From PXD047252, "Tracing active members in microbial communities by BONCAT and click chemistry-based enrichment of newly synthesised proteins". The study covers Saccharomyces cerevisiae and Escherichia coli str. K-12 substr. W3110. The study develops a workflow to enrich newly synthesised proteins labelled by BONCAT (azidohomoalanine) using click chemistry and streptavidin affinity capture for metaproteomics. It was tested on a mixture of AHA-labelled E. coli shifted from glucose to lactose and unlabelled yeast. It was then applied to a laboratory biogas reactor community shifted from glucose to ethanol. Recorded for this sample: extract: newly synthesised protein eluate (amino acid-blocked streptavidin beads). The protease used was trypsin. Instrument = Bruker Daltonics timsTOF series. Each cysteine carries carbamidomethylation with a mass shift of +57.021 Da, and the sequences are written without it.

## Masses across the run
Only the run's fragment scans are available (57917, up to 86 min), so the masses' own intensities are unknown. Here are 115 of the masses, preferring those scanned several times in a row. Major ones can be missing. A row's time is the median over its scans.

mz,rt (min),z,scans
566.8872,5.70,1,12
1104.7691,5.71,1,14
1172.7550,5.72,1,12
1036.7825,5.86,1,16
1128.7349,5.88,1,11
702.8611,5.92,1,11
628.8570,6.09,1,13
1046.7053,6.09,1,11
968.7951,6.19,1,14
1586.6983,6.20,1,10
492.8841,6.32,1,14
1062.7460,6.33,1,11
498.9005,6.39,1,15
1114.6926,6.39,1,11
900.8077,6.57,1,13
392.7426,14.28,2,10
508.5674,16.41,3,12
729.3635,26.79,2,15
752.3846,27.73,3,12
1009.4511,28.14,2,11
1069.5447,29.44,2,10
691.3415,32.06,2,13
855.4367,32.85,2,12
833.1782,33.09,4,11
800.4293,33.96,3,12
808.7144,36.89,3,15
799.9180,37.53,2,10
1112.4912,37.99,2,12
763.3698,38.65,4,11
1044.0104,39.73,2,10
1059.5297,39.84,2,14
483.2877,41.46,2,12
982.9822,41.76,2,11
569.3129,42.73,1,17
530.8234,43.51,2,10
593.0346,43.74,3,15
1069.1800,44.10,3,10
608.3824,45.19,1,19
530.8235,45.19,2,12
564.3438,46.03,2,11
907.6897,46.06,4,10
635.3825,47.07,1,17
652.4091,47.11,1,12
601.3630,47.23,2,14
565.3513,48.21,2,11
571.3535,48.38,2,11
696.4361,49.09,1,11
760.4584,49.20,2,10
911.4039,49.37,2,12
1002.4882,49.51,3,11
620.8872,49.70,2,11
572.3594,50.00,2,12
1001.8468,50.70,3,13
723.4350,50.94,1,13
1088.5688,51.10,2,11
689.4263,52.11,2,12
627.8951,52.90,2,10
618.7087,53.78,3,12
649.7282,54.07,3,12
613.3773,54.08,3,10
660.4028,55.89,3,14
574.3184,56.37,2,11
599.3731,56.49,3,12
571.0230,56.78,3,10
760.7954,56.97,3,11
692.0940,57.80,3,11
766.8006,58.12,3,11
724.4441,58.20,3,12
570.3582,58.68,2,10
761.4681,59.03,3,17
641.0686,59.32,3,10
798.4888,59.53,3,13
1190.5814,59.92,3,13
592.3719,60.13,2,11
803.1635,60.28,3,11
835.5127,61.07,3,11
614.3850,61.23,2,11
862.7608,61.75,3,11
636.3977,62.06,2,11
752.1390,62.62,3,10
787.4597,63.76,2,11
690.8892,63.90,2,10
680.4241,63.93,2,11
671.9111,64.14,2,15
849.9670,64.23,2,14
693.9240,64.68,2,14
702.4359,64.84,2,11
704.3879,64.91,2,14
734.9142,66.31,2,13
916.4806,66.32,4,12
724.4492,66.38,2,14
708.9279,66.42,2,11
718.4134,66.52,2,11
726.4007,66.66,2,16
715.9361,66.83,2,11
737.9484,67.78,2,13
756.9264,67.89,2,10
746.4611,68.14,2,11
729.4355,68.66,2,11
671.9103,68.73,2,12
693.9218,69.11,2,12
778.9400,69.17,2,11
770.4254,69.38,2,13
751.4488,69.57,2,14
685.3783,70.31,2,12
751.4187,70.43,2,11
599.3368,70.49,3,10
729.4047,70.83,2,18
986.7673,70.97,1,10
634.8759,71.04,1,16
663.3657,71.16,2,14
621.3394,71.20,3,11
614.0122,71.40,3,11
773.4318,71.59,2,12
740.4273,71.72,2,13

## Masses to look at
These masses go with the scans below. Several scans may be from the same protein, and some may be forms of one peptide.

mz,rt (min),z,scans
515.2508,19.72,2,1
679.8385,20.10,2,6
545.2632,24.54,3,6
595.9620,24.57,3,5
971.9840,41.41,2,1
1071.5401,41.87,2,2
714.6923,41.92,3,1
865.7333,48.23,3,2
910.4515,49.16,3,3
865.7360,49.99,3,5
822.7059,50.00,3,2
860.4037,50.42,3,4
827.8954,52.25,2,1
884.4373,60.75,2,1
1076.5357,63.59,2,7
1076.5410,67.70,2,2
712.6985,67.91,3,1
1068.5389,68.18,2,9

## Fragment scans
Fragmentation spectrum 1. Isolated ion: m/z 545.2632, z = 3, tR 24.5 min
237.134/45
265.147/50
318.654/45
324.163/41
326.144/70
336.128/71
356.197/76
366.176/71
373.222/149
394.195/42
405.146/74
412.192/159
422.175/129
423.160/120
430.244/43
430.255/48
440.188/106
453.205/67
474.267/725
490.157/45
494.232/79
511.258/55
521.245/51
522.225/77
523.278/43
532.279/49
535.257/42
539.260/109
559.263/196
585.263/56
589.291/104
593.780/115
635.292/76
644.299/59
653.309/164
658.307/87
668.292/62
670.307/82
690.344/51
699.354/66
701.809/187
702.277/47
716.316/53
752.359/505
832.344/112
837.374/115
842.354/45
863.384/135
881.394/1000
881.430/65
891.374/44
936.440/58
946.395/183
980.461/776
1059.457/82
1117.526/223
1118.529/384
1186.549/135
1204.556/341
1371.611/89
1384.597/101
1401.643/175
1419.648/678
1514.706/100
First choice: TINTSHVEYDTPTR
Reliability: high
Source protein: Elongation factor Tu (tufA, P0A6N3)
Labelled peaks: internal-HV = 237.13, b6-18(2+) = 318.65, internal-TSH = 326.14, y3-17 = 356.20, internal-HVE = 366.18, y3 = 373.22, internal-NTSH = 440.19, internal-SHVE = 453.21, y4 = 474.27, parent-18(3+) = 539.26, y9(2+) = 559.26, y5 = 589.29, y10-18(2+) = 593.78, y11-18(2+) = 644.30, y11(2+) = 653.31, y12-17(2+) = 701.81, y6 = 752.36, y7-18 = 863.38, y7 = 881.39, y8 = 980.46, y9 = 1117.53, y10-18 = 1186.55, y10 = 1204.56, y12-18 = 1401.64, y12 = 1419.65, y13-18 = 1514.71

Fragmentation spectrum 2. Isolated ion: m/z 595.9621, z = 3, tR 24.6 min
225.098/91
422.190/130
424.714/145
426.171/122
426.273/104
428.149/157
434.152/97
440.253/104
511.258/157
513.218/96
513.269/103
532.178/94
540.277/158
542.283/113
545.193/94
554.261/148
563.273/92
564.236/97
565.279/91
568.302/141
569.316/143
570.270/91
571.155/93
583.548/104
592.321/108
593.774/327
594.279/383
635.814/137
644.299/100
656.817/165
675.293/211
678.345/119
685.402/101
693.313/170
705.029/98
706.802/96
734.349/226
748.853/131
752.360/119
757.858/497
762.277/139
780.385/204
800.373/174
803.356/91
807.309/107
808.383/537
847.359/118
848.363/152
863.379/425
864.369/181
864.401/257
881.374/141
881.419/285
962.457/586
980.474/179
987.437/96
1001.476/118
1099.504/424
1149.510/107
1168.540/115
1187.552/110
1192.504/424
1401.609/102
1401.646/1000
First choice: not identified

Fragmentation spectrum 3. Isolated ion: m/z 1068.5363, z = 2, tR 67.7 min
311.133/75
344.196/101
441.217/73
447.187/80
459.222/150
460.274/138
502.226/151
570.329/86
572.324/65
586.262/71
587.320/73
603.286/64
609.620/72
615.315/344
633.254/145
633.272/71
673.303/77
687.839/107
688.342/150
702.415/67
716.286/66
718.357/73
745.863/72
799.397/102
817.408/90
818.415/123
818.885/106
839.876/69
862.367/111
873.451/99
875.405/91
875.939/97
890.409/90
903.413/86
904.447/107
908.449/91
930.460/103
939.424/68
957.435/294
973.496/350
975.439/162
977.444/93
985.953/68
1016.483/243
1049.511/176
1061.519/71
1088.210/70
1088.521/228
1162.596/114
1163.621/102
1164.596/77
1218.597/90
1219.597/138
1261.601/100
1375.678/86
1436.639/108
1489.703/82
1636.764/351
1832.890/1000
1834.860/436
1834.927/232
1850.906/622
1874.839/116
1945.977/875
First choice: LMEQITTSDELIDFLTLPG
Reliability: fairly high
Source protein: Malate synthase A (aceB, P08997)
Labelled peaks: b4 = 502.23, a5 = 587.32, b5 = 615.32, b7-18 = 799.40, b7 = 817.41, b8 = 904.45, b11 = 1261.60, b13 = 1489.70, b14 = 1636.76, b16-18 = 1832.89, b16 = 1850.91, b17-18 = 1945.98

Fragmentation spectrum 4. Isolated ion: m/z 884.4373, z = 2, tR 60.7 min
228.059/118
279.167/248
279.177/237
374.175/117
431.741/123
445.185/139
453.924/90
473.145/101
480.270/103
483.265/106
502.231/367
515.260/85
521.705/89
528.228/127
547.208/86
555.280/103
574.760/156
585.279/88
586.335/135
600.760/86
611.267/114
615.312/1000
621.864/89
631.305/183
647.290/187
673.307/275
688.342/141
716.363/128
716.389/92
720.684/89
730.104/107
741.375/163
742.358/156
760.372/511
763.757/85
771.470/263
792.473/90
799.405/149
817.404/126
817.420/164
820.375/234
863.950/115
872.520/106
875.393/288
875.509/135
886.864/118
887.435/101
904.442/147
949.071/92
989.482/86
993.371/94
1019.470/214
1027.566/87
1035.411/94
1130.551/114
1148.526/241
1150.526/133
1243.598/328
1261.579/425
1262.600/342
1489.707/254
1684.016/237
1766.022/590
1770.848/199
Relative to scan 3, the neutral mass is about 368.20 Da lighter. Shared peaks include scan 3's b4, b5, b7, b8, b11 and b13.
First choice: LMEQITTSDELIDFL
Reliability: high
Source protein: Malate synthase A (aceB, P08997)
Labelled peaks: y2 = 279.17, b3 = 374.18, b4 = 502.23, b5 = 615.31, b6 = 716.36, b7-18 = 799.41, b7 = 817.42, b8-17 = 887.44, b8 = 904.44, b9 = 1019.47, b10 = 1148.53, b11-18 = 1243.60, b11 = 1261.58, b13 = 1489.71

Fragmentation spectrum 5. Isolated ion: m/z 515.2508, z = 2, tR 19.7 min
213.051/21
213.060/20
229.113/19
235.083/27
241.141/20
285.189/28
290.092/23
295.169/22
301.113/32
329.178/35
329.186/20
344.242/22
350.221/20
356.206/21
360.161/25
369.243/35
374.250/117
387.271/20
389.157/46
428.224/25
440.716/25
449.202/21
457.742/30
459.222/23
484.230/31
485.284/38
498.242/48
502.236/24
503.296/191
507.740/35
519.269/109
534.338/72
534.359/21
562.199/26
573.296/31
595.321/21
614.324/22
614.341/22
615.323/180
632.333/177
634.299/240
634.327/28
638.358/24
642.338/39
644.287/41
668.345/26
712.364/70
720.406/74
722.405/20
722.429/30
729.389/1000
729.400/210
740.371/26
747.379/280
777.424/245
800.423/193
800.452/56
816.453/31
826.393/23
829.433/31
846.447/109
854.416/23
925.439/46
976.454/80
First choice: DNAPEEKAR
Reliability: high
Source protein: Elongation factor Tu (tufA, P0A6N3)
Labelled peaks: b2-17 = 213.05, b3 = 301.11, y3 = 374.25, y8(2+) = 457.74, y4-18 = 485.28, y4 = 503.30, y5-18 = 614.32, y5 = 632.33, y6-17 = 712.36, y6 = 729.39, y7 = 800.42

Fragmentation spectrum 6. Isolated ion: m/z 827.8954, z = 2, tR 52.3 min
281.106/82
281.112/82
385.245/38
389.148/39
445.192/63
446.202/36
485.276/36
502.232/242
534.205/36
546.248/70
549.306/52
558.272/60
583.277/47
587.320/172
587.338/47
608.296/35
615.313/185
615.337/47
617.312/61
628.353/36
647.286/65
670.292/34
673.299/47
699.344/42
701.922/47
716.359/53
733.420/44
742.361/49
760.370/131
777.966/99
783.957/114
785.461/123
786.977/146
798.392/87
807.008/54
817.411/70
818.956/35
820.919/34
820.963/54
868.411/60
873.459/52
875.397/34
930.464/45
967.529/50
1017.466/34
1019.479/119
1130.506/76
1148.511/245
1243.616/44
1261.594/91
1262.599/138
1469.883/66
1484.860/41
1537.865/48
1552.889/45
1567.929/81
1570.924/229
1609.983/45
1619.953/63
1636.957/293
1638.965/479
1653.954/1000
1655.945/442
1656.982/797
Relative to scan 4, the neutral mass is about 113.08 Da lighter. The peaks in common include scan 4's b4, b5, b6, b7, b10 and b11.
First choice: LMEQITTSDELIDF
Reliability: high
Source protein: Malate synthase A (aceB, P08997)
Labelled peaks: y2 = 281.11, b4 = 502.23, a5 = 587.32, b5 = 615.31, b6 = 716.36, b7 = 817.41, b10-18 = 1130.51, b10 = 1148.51, b11 = 1261.59, b11 isotope = 1262.60

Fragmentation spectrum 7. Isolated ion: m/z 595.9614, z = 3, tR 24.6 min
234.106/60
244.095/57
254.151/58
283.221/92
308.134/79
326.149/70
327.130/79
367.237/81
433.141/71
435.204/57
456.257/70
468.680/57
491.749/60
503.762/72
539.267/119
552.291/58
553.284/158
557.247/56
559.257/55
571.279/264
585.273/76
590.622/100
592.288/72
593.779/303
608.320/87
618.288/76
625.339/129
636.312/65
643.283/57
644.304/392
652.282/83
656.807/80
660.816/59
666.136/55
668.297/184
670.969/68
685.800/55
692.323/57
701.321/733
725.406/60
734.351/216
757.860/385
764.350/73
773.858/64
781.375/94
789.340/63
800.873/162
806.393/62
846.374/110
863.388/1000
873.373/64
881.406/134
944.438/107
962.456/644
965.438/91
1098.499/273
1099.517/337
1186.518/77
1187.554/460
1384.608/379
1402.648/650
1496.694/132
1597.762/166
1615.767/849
First choice: no confident match

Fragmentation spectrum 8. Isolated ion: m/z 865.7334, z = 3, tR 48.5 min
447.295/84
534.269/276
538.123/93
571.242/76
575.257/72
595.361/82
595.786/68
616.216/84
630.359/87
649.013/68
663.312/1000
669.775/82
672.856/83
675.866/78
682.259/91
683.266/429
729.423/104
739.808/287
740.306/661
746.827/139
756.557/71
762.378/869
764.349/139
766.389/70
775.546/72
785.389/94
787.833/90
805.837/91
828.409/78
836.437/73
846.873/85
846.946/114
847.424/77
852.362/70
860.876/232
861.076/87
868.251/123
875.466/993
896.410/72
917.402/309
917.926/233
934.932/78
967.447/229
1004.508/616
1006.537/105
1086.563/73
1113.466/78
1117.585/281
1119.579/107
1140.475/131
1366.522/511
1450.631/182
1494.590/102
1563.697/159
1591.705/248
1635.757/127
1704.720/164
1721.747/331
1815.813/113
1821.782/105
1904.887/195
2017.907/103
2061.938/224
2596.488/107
First choice: LNKCDM(+15.99)VDDEELLELVEMEVR
Reliability: fairly high
Source protein: Elongation factor Tu (tufA, P0A6N3)
Labelled peaks: y4 = 534.27, y5 = 663.31, b11(2+) = 683.27, b12(2+) = 739.81, y6 = 762.38, b13-17(2+) = 787.83, b14-17(2+) = 852.36, b14(2+) = 860.88, y7 = 875.47, b15(2+) = 917.40, y8 = 1004.51, y9 = 1117.59, a13 = 1563.70, b13 = 1591.71, b15-18 = 1815.81, b17 = 2061.94

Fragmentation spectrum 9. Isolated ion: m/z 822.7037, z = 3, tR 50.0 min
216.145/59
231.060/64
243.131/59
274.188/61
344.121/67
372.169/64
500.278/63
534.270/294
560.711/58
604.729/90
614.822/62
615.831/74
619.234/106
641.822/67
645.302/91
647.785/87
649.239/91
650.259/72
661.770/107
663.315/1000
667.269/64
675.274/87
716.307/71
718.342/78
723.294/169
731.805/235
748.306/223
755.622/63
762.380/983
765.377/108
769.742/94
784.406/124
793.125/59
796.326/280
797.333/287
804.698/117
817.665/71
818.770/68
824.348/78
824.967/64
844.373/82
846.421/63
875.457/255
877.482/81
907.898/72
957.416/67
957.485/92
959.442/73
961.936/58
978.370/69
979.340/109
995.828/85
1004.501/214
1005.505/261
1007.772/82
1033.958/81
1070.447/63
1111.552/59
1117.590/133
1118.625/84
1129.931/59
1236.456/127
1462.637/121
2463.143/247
Against scan 8, the neutral mass is about 129.09 Da lighter. The peaks in common include scan 8's y4, y5, y6, y7, y8 and y9. Moved by the same mass, divided by the ion's charge: scan 8's b12(2+) to 675.27 (b11(2+) here), b13 to 1462.64 (b12 here), b14(2+) to 796.33 (b13(2+) here).
First choice: NKCDMVDDEELLELVEMEVR
Reliability: high
Source protein: Elongation factor Tu (tufA, P0A6N3)
Labelled peaks: internal-DD = 231.06, y2 = 274.19, y4 = 534.27, y10(2+) = 615.83, y5-18 = 645.30, b5 = 649.24, y5 = 663.32, b11(2+) = 675.27, b12-17(2+) = 723.29, b12(2+) = 731.81, b6 = 748.31, y6 = 762.38, b13(2+) = 796.33, b14-17(2+) = 844.37, y7 = 875.46, b8 = 978.37, y8 = 1004.50, y8 isotope = 1005.51, y9 = 1117.59, b10 = 1236.46, b12 = 1462.64

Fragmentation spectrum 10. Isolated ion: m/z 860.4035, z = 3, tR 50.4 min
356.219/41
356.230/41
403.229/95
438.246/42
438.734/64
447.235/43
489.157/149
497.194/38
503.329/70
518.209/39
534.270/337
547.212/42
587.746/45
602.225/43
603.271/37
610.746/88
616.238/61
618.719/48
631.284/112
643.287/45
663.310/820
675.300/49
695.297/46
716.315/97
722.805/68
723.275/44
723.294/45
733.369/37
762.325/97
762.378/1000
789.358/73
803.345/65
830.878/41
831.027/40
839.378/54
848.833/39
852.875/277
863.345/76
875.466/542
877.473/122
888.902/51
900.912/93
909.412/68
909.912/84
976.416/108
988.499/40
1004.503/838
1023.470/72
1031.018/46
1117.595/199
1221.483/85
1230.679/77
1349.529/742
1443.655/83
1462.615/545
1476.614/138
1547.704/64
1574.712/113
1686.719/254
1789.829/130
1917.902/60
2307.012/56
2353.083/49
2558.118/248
Relative to scan 8, the neutral mass is about 15.99 Da lighter. Recurring here: scan 8's y4, y5, y6, y7, y8 and y9. Shifted by that mass, divided by the ion's charge: that scan's b14(2+) to 852.88, b15(2+) to 909.41.
First choice: LNKCDMVDDEELLELVEMEVR
Reliability: high
Source protein: Elongation factor Tu (tufA, P0A6N3)
Labelled peaks: internal-ELL = 356.22, b3 = 356.23, y3 = 403.23, y4 = 534.27, b10(2+) = 610.75, b5 = 631.28, y5 = 663.31, b12-18(2+) = 722.81, b12-17(2+) = 723.29, b6 = 762.33, y6 = 762.38, b14(2+) = 852.88, y7 = 875.47, b15-17(2+) = 900.91, b15(2+) = 909.41, b15(2+) isotope = 909.91, b8 = 976.42, y8 = 1004.50, b17(2+) = 1023.47, y9 = 1117.60, y10 = 1230.68, b11 = 1349.53, b12 = 1462.62, b14-18 = 1686.72

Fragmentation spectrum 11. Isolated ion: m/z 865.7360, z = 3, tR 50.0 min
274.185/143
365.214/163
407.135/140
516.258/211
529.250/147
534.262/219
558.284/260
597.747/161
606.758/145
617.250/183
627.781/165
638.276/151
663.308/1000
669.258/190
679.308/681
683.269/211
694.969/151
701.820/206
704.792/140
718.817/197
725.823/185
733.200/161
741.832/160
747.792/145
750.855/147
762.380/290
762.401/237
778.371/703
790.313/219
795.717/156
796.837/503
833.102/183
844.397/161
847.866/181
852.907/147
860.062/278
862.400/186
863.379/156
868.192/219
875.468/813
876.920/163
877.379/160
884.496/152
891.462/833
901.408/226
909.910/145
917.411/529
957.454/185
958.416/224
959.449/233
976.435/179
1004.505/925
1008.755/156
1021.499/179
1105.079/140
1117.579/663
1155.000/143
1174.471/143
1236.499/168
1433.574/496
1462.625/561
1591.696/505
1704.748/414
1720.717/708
The same precursor as scan 8, but 2 min later. Recurring here: that scan's b13, b15(2+), y4, y5, y6, y7, y8 and y9.
First choice: LNKCDM(+15.99)VDDEELLELVEMEVR
Reliability: high
Source protein: Elongation factor Tu (tufA, P0A6N3)
Labelled peaks: y2 = 274.19, b4 = 516.26, y4 = 534.26, y5 = 663.31, b11(2+) = 683.27, y6 = 762.38, parent-64(3+) = 844.40, parent-17(3+) = 860.06, y7 = 875.47, b7 = 877.38, b15(2+) = 917.41, y8 = 1004.51, y9 = 1117.58, b10 = 1236.50, b13 = 1591.70, b14 = 1720.72

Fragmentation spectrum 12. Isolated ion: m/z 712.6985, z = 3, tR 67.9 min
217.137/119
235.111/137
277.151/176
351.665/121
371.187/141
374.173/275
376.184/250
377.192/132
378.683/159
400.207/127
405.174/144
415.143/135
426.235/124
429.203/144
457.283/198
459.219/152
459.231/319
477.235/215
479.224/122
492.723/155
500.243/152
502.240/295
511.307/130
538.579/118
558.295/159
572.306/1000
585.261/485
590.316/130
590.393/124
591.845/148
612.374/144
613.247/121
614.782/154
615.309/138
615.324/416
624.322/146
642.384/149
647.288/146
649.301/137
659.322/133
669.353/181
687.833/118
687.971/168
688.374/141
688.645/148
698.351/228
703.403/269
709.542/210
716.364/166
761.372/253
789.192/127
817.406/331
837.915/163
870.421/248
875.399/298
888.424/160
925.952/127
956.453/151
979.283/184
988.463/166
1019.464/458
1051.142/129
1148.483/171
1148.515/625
Compared with scan 4, the neutral mass is about 368.21 Da heavier. Recurring here: scan 4's b3, b4, b5, b6, b7, b9 and b10.
First choice: LMEQITTSDELIDFLTLPG
Reliability: fairly high
Source protein: Malate synthase A (aceB, P08997)
Labelled peaks: a2 = 217.14, b3 = 374.17, internal-IDF = 376.18, internal-DFLT = 477.24, b4 = 502.24, b5 = 615.32, b6-18 = 698.35, b6 = 716.36, b7 = 817.41, b9 = 1019.46, b10 = 1148.52

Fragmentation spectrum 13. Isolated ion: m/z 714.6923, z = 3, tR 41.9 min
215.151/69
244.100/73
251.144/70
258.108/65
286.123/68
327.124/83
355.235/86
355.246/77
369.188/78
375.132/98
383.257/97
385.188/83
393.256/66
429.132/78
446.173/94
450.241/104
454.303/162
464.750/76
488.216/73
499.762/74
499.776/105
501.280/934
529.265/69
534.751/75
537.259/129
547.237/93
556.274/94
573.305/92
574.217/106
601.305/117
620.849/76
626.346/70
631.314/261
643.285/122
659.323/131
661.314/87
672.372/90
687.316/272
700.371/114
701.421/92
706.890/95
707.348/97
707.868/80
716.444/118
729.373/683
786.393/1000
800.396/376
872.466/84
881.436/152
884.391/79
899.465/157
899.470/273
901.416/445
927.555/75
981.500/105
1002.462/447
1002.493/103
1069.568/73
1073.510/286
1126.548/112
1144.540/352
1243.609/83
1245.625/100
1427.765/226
First choice: AQMDGAILVVAATDGPMPQTR
Reliability: high
Source protein: Elongation factor Tu (tufA, P0A6N3)
Labelled peaks: y4(2+) = 251.14, internal-GPM = 286.12, internal-GAIL = 355.24, internal-QMD = 375.13, y7-17(2+) = 385.19, b4 = 446.17, y4 = 501.28, y10(2+) = 537.26, a7 = 659.32, b7 = 687.32, y6 = 729.37, y7 = 786.39, b8 = 800.40, y8-17 = 884.39, b9 = 899.47, y8 = 901.42, b10-17 = 981.50, y9 = 1002.46, b11 = 1069.57, y10 = 1073.51, y11-18 = 1126.55, y11 = 1144.54, y12 = 1243.61

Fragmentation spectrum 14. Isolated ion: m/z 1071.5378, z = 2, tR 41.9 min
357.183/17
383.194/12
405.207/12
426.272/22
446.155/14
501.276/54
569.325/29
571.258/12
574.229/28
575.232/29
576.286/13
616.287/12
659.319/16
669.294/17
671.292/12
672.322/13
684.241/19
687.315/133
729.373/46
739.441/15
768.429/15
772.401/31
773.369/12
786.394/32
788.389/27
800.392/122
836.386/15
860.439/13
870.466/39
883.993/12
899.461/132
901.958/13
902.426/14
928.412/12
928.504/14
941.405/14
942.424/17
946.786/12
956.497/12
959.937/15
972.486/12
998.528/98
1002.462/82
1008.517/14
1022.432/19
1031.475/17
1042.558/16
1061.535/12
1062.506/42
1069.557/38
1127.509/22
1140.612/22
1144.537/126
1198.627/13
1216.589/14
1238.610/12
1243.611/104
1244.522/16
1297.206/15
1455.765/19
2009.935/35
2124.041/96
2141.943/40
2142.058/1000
Same neutral mass as scan 13, at another charge and at about the same time. Shared peaks include that scan's b9, b11, y4, y6, y7, y9, y11 and y12.
First choice: AQMDGAILVVAATDGPMPQTR
Reliability: high
Source protein: Elongation factor Tu (tufA, P0A6N3)
Labelled peaks: y4 = 501.28, b6 = 574.23, a7 = 659.32, b7-18 = 669.29, b7 = 687.32, y6 = 729.37, a8 = 772.40, y7 = 786.39, b8 = 800.39, b9 = 899.46, b10 = 998.53, y9 = 1002.46, b11 = 1069.56, y11-17 = 1127.51, b12 = 1140.61, y11 = 1144.54, y12 = 1243.61, y14 = 1455.77, parent = 2142.06

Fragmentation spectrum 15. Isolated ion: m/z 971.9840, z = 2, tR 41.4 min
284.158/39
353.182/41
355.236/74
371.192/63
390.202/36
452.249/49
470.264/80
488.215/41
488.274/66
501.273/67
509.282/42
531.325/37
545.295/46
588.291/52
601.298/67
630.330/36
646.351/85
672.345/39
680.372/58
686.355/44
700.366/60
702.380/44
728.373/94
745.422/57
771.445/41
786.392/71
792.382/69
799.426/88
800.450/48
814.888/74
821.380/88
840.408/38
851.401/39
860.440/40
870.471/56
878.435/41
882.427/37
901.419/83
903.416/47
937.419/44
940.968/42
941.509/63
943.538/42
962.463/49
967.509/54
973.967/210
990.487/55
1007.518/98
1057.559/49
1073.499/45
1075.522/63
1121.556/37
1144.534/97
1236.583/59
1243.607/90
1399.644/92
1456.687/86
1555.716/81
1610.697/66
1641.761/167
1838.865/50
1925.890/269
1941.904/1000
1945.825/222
Compared with scan 13, this peptide measures about 199.10 Da lighter. Shared peaks include that scan's y4, y7, y8, y10, y11 and y12. Shifted by that mass: scan 13's b7 to 488.22 (b5 here), b8 to 601.30 (b6 here), b9 to 700.37 (b7 here), b11 to 870.47 (b9 here).
First choice: MDGAILVVAATDGPMPQTR
Reliability: high
Source protein: Elongation factor Tu (tufA, P0A6N3)
Labelled peaks: b5 = 488.22, y4 = 501.27, b6 = 601.30, b7 = 700.37, y14(2+) = 728.37, y7 = 786.39, b8 = 799.43, b9 = 870.47, y8 = 901.42, b10 = 941.51, y10 = 1073.50, y11 = 1144.53, y12 = 1243.61

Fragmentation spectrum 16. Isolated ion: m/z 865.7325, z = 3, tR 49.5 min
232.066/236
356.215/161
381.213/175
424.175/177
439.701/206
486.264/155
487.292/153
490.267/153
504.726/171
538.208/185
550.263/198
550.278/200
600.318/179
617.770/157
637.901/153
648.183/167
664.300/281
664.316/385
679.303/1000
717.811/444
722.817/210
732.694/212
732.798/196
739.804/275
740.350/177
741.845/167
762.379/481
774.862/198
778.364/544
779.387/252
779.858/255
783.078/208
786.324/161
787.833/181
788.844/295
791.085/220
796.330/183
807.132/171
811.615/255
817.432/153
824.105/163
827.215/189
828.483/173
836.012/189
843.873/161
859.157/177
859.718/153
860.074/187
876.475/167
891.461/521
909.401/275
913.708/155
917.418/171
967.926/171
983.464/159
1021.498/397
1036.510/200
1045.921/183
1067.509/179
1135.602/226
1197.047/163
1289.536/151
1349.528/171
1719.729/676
Compared with scan 10, this peptide measures about 15.99 Da heavier. Shared peaks include scan 10's b11 and b15(2+). Shifted by that mass: that scan's y4 to 550.26, y5 to 679.30, y6 to 778.36, y7 to 891.46.
First choice: LNKCDMVDDEELLELVEM(+15.99)EVR
Reliability: medium
Source protein: Elongation factor Tu (tufA, P0A6N3), if the peptide is right
Labelled peaks: internal-ELL = 356.22, y4-64 = 486.26, y4 = 550.26, y5 = 679.30, b12-18(2+) = 722.82, y6 = 778.36, b14-18(2+) = 843.87, parent-18(3+) = 859.72, parent-17(3+) = 860.07, y7 = 891.46, b15(2+) = 909.40, b11 = 1349.53

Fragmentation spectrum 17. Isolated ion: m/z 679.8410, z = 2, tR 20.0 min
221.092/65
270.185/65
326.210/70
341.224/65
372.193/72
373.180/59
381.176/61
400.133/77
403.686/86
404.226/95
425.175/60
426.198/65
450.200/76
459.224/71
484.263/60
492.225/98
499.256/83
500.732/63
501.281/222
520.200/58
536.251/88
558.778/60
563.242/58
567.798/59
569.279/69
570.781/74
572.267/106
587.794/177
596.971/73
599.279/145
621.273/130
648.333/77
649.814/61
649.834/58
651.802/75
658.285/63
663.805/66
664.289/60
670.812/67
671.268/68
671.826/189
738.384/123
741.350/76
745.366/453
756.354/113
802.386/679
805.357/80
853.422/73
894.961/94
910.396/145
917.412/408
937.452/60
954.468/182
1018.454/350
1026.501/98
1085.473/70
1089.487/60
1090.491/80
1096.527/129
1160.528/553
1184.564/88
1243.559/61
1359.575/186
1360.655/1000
First choice: VVAATDGPM(+15.99)PQTR
Reliability: high
Source protein: Elongation factor Tu (tufA, P0A6N3)
Labelled peaks: b3 = 270.19, b4 = 341.22, y6(2+) = 373.18, y3 = 404.23, y8-18(2+) = 450.20, y9-18(2+) = 500.73, y4 = 501.28, y10-18(2+) = 536.25, y11-17(2+) = 572.27, y7-64 = 738.38, y6 = 745.37, y7 = 802.39, y8 = 917.41, b10-18 = 937.45, y9-64 = 954.47, y9 = 1018.45, y10 = 1089.49, y10 isotope = 1090.49, y11 = 1160.53, b12 = 1184.56

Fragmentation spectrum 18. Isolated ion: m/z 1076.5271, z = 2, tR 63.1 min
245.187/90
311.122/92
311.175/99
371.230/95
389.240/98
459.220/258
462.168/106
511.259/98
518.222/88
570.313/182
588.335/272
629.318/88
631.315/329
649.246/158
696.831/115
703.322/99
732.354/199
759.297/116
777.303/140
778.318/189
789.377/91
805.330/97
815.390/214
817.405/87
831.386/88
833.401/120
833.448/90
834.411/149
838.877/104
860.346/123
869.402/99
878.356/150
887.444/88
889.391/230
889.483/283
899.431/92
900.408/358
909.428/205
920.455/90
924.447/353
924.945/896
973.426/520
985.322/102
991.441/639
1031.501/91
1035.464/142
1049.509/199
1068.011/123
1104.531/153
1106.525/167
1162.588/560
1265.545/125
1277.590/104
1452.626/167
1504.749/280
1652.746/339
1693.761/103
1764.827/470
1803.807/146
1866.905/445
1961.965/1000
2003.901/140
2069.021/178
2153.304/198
Relative to scan 3, this peptide measures about 15.98 Da heavier. Shifted by that mass: that scan's b7 to 833.40, b11 to 1277.59, b14 to 1652.75, b16 to 1866.91.
First choice: LM(+15.99)EQITTSDELIDFLTLPG
Reliability: fairly high
Source protein: Malate synthase A (aceB, P08997)
Labelled peaks: b4 = 518.22, b5 = 631.32, b6 = 732.35, b7-18 = 815.39, b7 = 833.40, b8 = 920.46, b9 = 1035.46, parent-17(2+) = 1068.01, b11 = 1277.59, b14 = 1652.75, b16 = 1866.91, b17-18 = 1961.97

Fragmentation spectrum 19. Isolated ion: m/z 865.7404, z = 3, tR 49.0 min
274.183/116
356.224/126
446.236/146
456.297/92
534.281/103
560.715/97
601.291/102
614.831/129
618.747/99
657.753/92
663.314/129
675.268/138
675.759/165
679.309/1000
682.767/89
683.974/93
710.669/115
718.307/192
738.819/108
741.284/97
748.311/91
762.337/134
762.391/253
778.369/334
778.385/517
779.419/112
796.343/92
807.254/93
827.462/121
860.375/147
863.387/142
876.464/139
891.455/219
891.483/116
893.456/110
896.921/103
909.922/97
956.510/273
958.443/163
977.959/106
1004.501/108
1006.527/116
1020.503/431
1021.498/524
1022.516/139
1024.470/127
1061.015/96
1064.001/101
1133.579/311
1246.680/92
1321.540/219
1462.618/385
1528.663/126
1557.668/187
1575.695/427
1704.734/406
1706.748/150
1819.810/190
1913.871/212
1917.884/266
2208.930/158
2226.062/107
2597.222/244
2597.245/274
Against scan 10, the neutral mass is about 16.01 Da heavier. Recurring here: that scan's b3, b6 and b12. Moved by the same mass: scan 10's y5 to 679.31, y8 to 1020.50, y10 to 1246.68.
First choice: LNKCDMVDDEELLELVEM(+15.99)EVR
Reliability: fairly high
Source protein: Elongation factor Tu (tufA, P0A6N3)
Labelled peaks: y2 = 274.18, b3 = 356.22, y7(2+) = 446.24, y10-18(2+) = 614.83, b11(2+) = 675.27, y5 = 679.31, b6 = 762.34, y6 = 778.37, y7-64 = 827.46, y7 = 891.46, y8 = 1020.50, y8 isotope = 1021.50, y9 = 1133.58, y10 = 1246.68, b12 = 1462.62, b13-18 = 1557.67, b13 = 1575.70, b14 = 1704.73

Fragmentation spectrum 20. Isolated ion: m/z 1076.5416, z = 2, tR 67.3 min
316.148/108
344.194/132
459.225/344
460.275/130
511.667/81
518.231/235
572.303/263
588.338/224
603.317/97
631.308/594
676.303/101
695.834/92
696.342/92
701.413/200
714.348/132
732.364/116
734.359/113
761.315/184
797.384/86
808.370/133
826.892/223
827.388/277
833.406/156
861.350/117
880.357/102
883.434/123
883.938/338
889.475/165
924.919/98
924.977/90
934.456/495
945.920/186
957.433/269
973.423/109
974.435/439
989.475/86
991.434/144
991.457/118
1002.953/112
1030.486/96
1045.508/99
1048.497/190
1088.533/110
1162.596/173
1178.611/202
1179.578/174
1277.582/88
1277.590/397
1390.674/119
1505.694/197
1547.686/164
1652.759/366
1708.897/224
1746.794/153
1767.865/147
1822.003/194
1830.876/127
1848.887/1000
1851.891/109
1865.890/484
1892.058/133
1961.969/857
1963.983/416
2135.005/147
Same precursor as scan 18, but 4 min later. Recurring here: that scan's b4, b5, b6, b7, b11 and b14.
First choice: LM(+15.99)EQITTSDELIDFLTLPG
Reliability: fairly high
Source protein: Malate synthase A (aceB, P08997)
Labelled peaks: b4 = 518.23, a5 = 603.32, b5 = 631.31, b6-18 = 714.35, b6 = 732.36, b7 = 833.41, b11 = 1277.59, b12 = 1390.67, b13 = 1505.69, b14 = 1652.76, b16-18 = 1848.89, b17-18 = 1961.97

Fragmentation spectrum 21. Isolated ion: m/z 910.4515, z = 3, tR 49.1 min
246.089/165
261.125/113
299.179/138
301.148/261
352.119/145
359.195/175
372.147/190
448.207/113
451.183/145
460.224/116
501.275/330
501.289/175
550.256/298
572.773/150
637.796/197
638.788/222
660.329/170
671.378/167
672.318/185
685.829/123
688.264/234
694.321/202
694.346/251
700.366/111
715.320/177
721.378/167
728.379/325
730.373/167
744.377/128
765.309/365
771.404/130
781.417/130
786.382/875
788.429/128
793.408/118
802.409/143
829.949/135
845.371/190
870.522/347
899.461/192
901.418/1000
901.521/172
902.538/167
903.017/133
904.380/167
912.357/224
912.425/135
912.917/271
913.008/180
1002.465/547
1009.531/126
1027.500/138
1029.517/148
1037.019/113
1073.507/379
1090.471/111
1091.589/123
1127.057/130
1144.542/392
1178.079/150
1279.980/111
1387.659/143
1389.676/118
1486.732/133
Compared with scan 14, the neutral mass is about 587.27 Da heavier. Recurring here: that scan's y4, y7, y9 and y11. Shifted by that mass: that scan's b8 to 1387.66 (b14 here), b9 to 1486.73 (b15 here).
First choice: NMITGAAQMDGAILVVAATDGPMPQTR
Reliability: fairly high
Source protein: Elongation factor Tu (tufA, P0A6N3)
Labelled peaks: b2 = 246.09, internal-TGAA = 301.15, b4 = 460.22, y4 = 501.28, y11(2+) = 572.77, y14(2+) = 728.38, y7 = 786.38, y8 = 901.42, y9 = 1002.47, y20-17(2+) = 1027.50, y10 = 1073.51, b11 = 1090.47, y23-17(2+) = 1127.06, y11 = 1144.54, b14 = 1387.66, b15 = 1486.73

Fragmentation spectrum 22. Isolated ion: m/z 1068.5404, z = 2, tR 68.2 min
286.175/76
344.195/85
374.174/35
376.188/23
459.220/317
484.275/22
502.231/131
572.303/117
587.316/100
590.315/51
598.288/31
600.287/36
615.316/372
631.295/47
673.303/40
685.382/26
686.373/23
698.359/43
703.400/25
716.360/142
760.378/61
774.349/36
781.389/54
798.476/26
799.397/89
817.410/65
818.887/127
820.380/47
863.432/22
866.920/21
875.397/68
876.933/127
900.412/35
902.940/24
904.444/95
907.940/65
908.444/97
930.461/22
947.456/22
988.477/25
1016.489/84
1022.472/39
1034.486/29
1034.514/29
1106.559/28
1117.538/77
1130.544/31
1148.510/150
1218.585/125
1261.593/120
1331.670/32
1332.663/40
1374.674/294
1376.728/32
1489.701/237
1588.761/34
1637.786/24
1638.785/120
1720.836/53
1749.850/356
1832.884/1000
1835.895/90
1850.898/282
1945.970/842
Same neutral mass as scan 12, at another charge and at about the same time. Recurring here: scan 12's b3, b4, b5, b6, b7 and b10.
First choice: LMEQITTSDELIDFLTLPG
Reliability: high
Source protein: Malate synthase A (aceB, P08997)
Labelled peaks: y3 = 286.18, b3 = 374.17, internal-IDF = 376.19, b4 = 502.23, a5 = 587.32, b5-17 = 598.29, b5 = 615.32, b6-18 = 698.36, b6 = 716.36, b7-18 = 799.40, b7 = 817.41, b8 = 904.44, b10 = 1148.51, b11 = 1261.59, b12 = 1374.67, b13 = 1489.70, b15 = 1749.85, b16-18 = 1832.88, b16 = 1850.90, b17-18 = 1945.97

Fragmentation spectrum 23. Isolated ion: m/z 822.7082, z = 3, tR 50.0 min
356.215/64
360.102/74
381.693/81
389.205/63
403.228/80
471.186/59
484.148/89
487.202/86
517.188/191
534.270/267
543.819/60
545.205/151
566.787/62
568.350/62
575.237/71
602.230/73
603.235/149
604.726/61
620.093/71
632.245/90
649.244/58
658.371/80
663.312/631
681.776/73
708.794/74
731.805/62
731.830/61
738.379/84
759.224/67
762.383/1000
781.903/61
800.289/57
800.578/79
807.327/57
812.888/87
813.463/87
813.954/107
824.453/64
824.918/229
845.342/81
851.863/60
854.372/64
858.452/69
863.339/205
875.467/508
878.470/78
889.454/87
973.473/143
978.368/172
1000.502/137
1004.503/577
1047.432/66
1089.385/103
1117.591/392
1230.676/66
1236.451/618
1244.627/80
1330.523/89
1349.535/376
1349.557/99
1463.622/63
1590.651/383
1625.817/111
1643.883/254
Same precursor as scan 9 and at about the same time. Recurring here: scan 9's b10, b12(2+), y4, y5, y6, y7, y8 and y9.
First choice: NKCDMVDDEELLELVEMEVR
Reliability: high
Source protein: Elongation factor Tu (tufA, P0A6N3)
Labelled peaks: internal-ELL = 356.22, internal-DDE = 360.10, y6(2+) = 381.69, y3 = 403.23, internal-DEEL = 487.20, y4 = 534.27, b9-18(2+) = 545.21, b5 = 649.24, y5 = 663.31, b12(2+) = 731.81, y6 = 762.38, b7 = 863.34, y7 = 875.47, b8 = 978.37, y8 = 1004.50, y9 = 1117.59, y10 = 1230.68, b10 = 1236.45, b11 = 1349.54

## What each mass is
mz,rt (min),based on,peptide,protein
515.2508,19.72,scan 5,DNAPEEKAR,tufA
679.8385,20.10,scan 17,VVAATDGPM(+15.99)PQTR,tufA
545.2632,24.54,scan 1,TINTSHVEYDTPTR,tufA
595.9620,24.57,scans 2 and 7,not assigned,-
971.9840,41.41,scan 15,MDGAILVVAATDGPMPQTR,tufA
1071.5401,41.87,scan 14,AQMDGAILVVAATDGPMPQTR,tufA
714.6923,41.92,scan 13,AQMDGAILVVAATDGPMPQTR,tufA
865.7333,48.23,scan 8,LNKCDM(+15.99)VDDEELLELVEMEVR,tufA
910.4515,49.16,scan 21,NMITGAAQMDGAILVVAATDGPMPQTR,tufA
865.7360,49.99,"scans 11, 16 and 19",LNKCDM(+15.99)VDDEELLELVEMEVR,tufA
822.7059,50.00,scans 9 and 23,NKCDMVDDEELLELVEMEVR,tufA
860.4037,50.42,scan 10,LNKCDMVDDEELLELVEMEVR,tufA
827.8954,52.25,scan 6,LMEQITTSDELIDF,aceB
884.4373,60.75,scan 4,LMEQITTSDELIDFL,aceB
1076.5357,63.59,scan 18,LM(+15.99)EQITTSDELIDFLTLPG,aceB
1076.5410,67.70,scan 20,LM(+15.99)EQITTSDELIDFLTLPG,aceB
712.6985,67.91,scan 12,LMEQITTSDELIDFLTLPG,aceB
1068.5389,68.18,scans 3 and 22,LMEQITTSDELIDFLTLPG,aceB

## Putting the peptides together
- Scans 1, 5, 8, 9, 10, 11, 13, 14, 15, 17, 19, 21 and 23: 8 peptides of Elongation factor Tu (tufA, P0A6N3). These scans cover residues 51-59, 62-75, 91-117 and 135-155 of its 394 residues. Scan 16 may belong here too.
- Scans 3, 4, 6, 12, 18, 20 and 22: 3 peptides of Malate synthase A (aceB, P08997). These scans cover residues 510-528 of its 533 residues.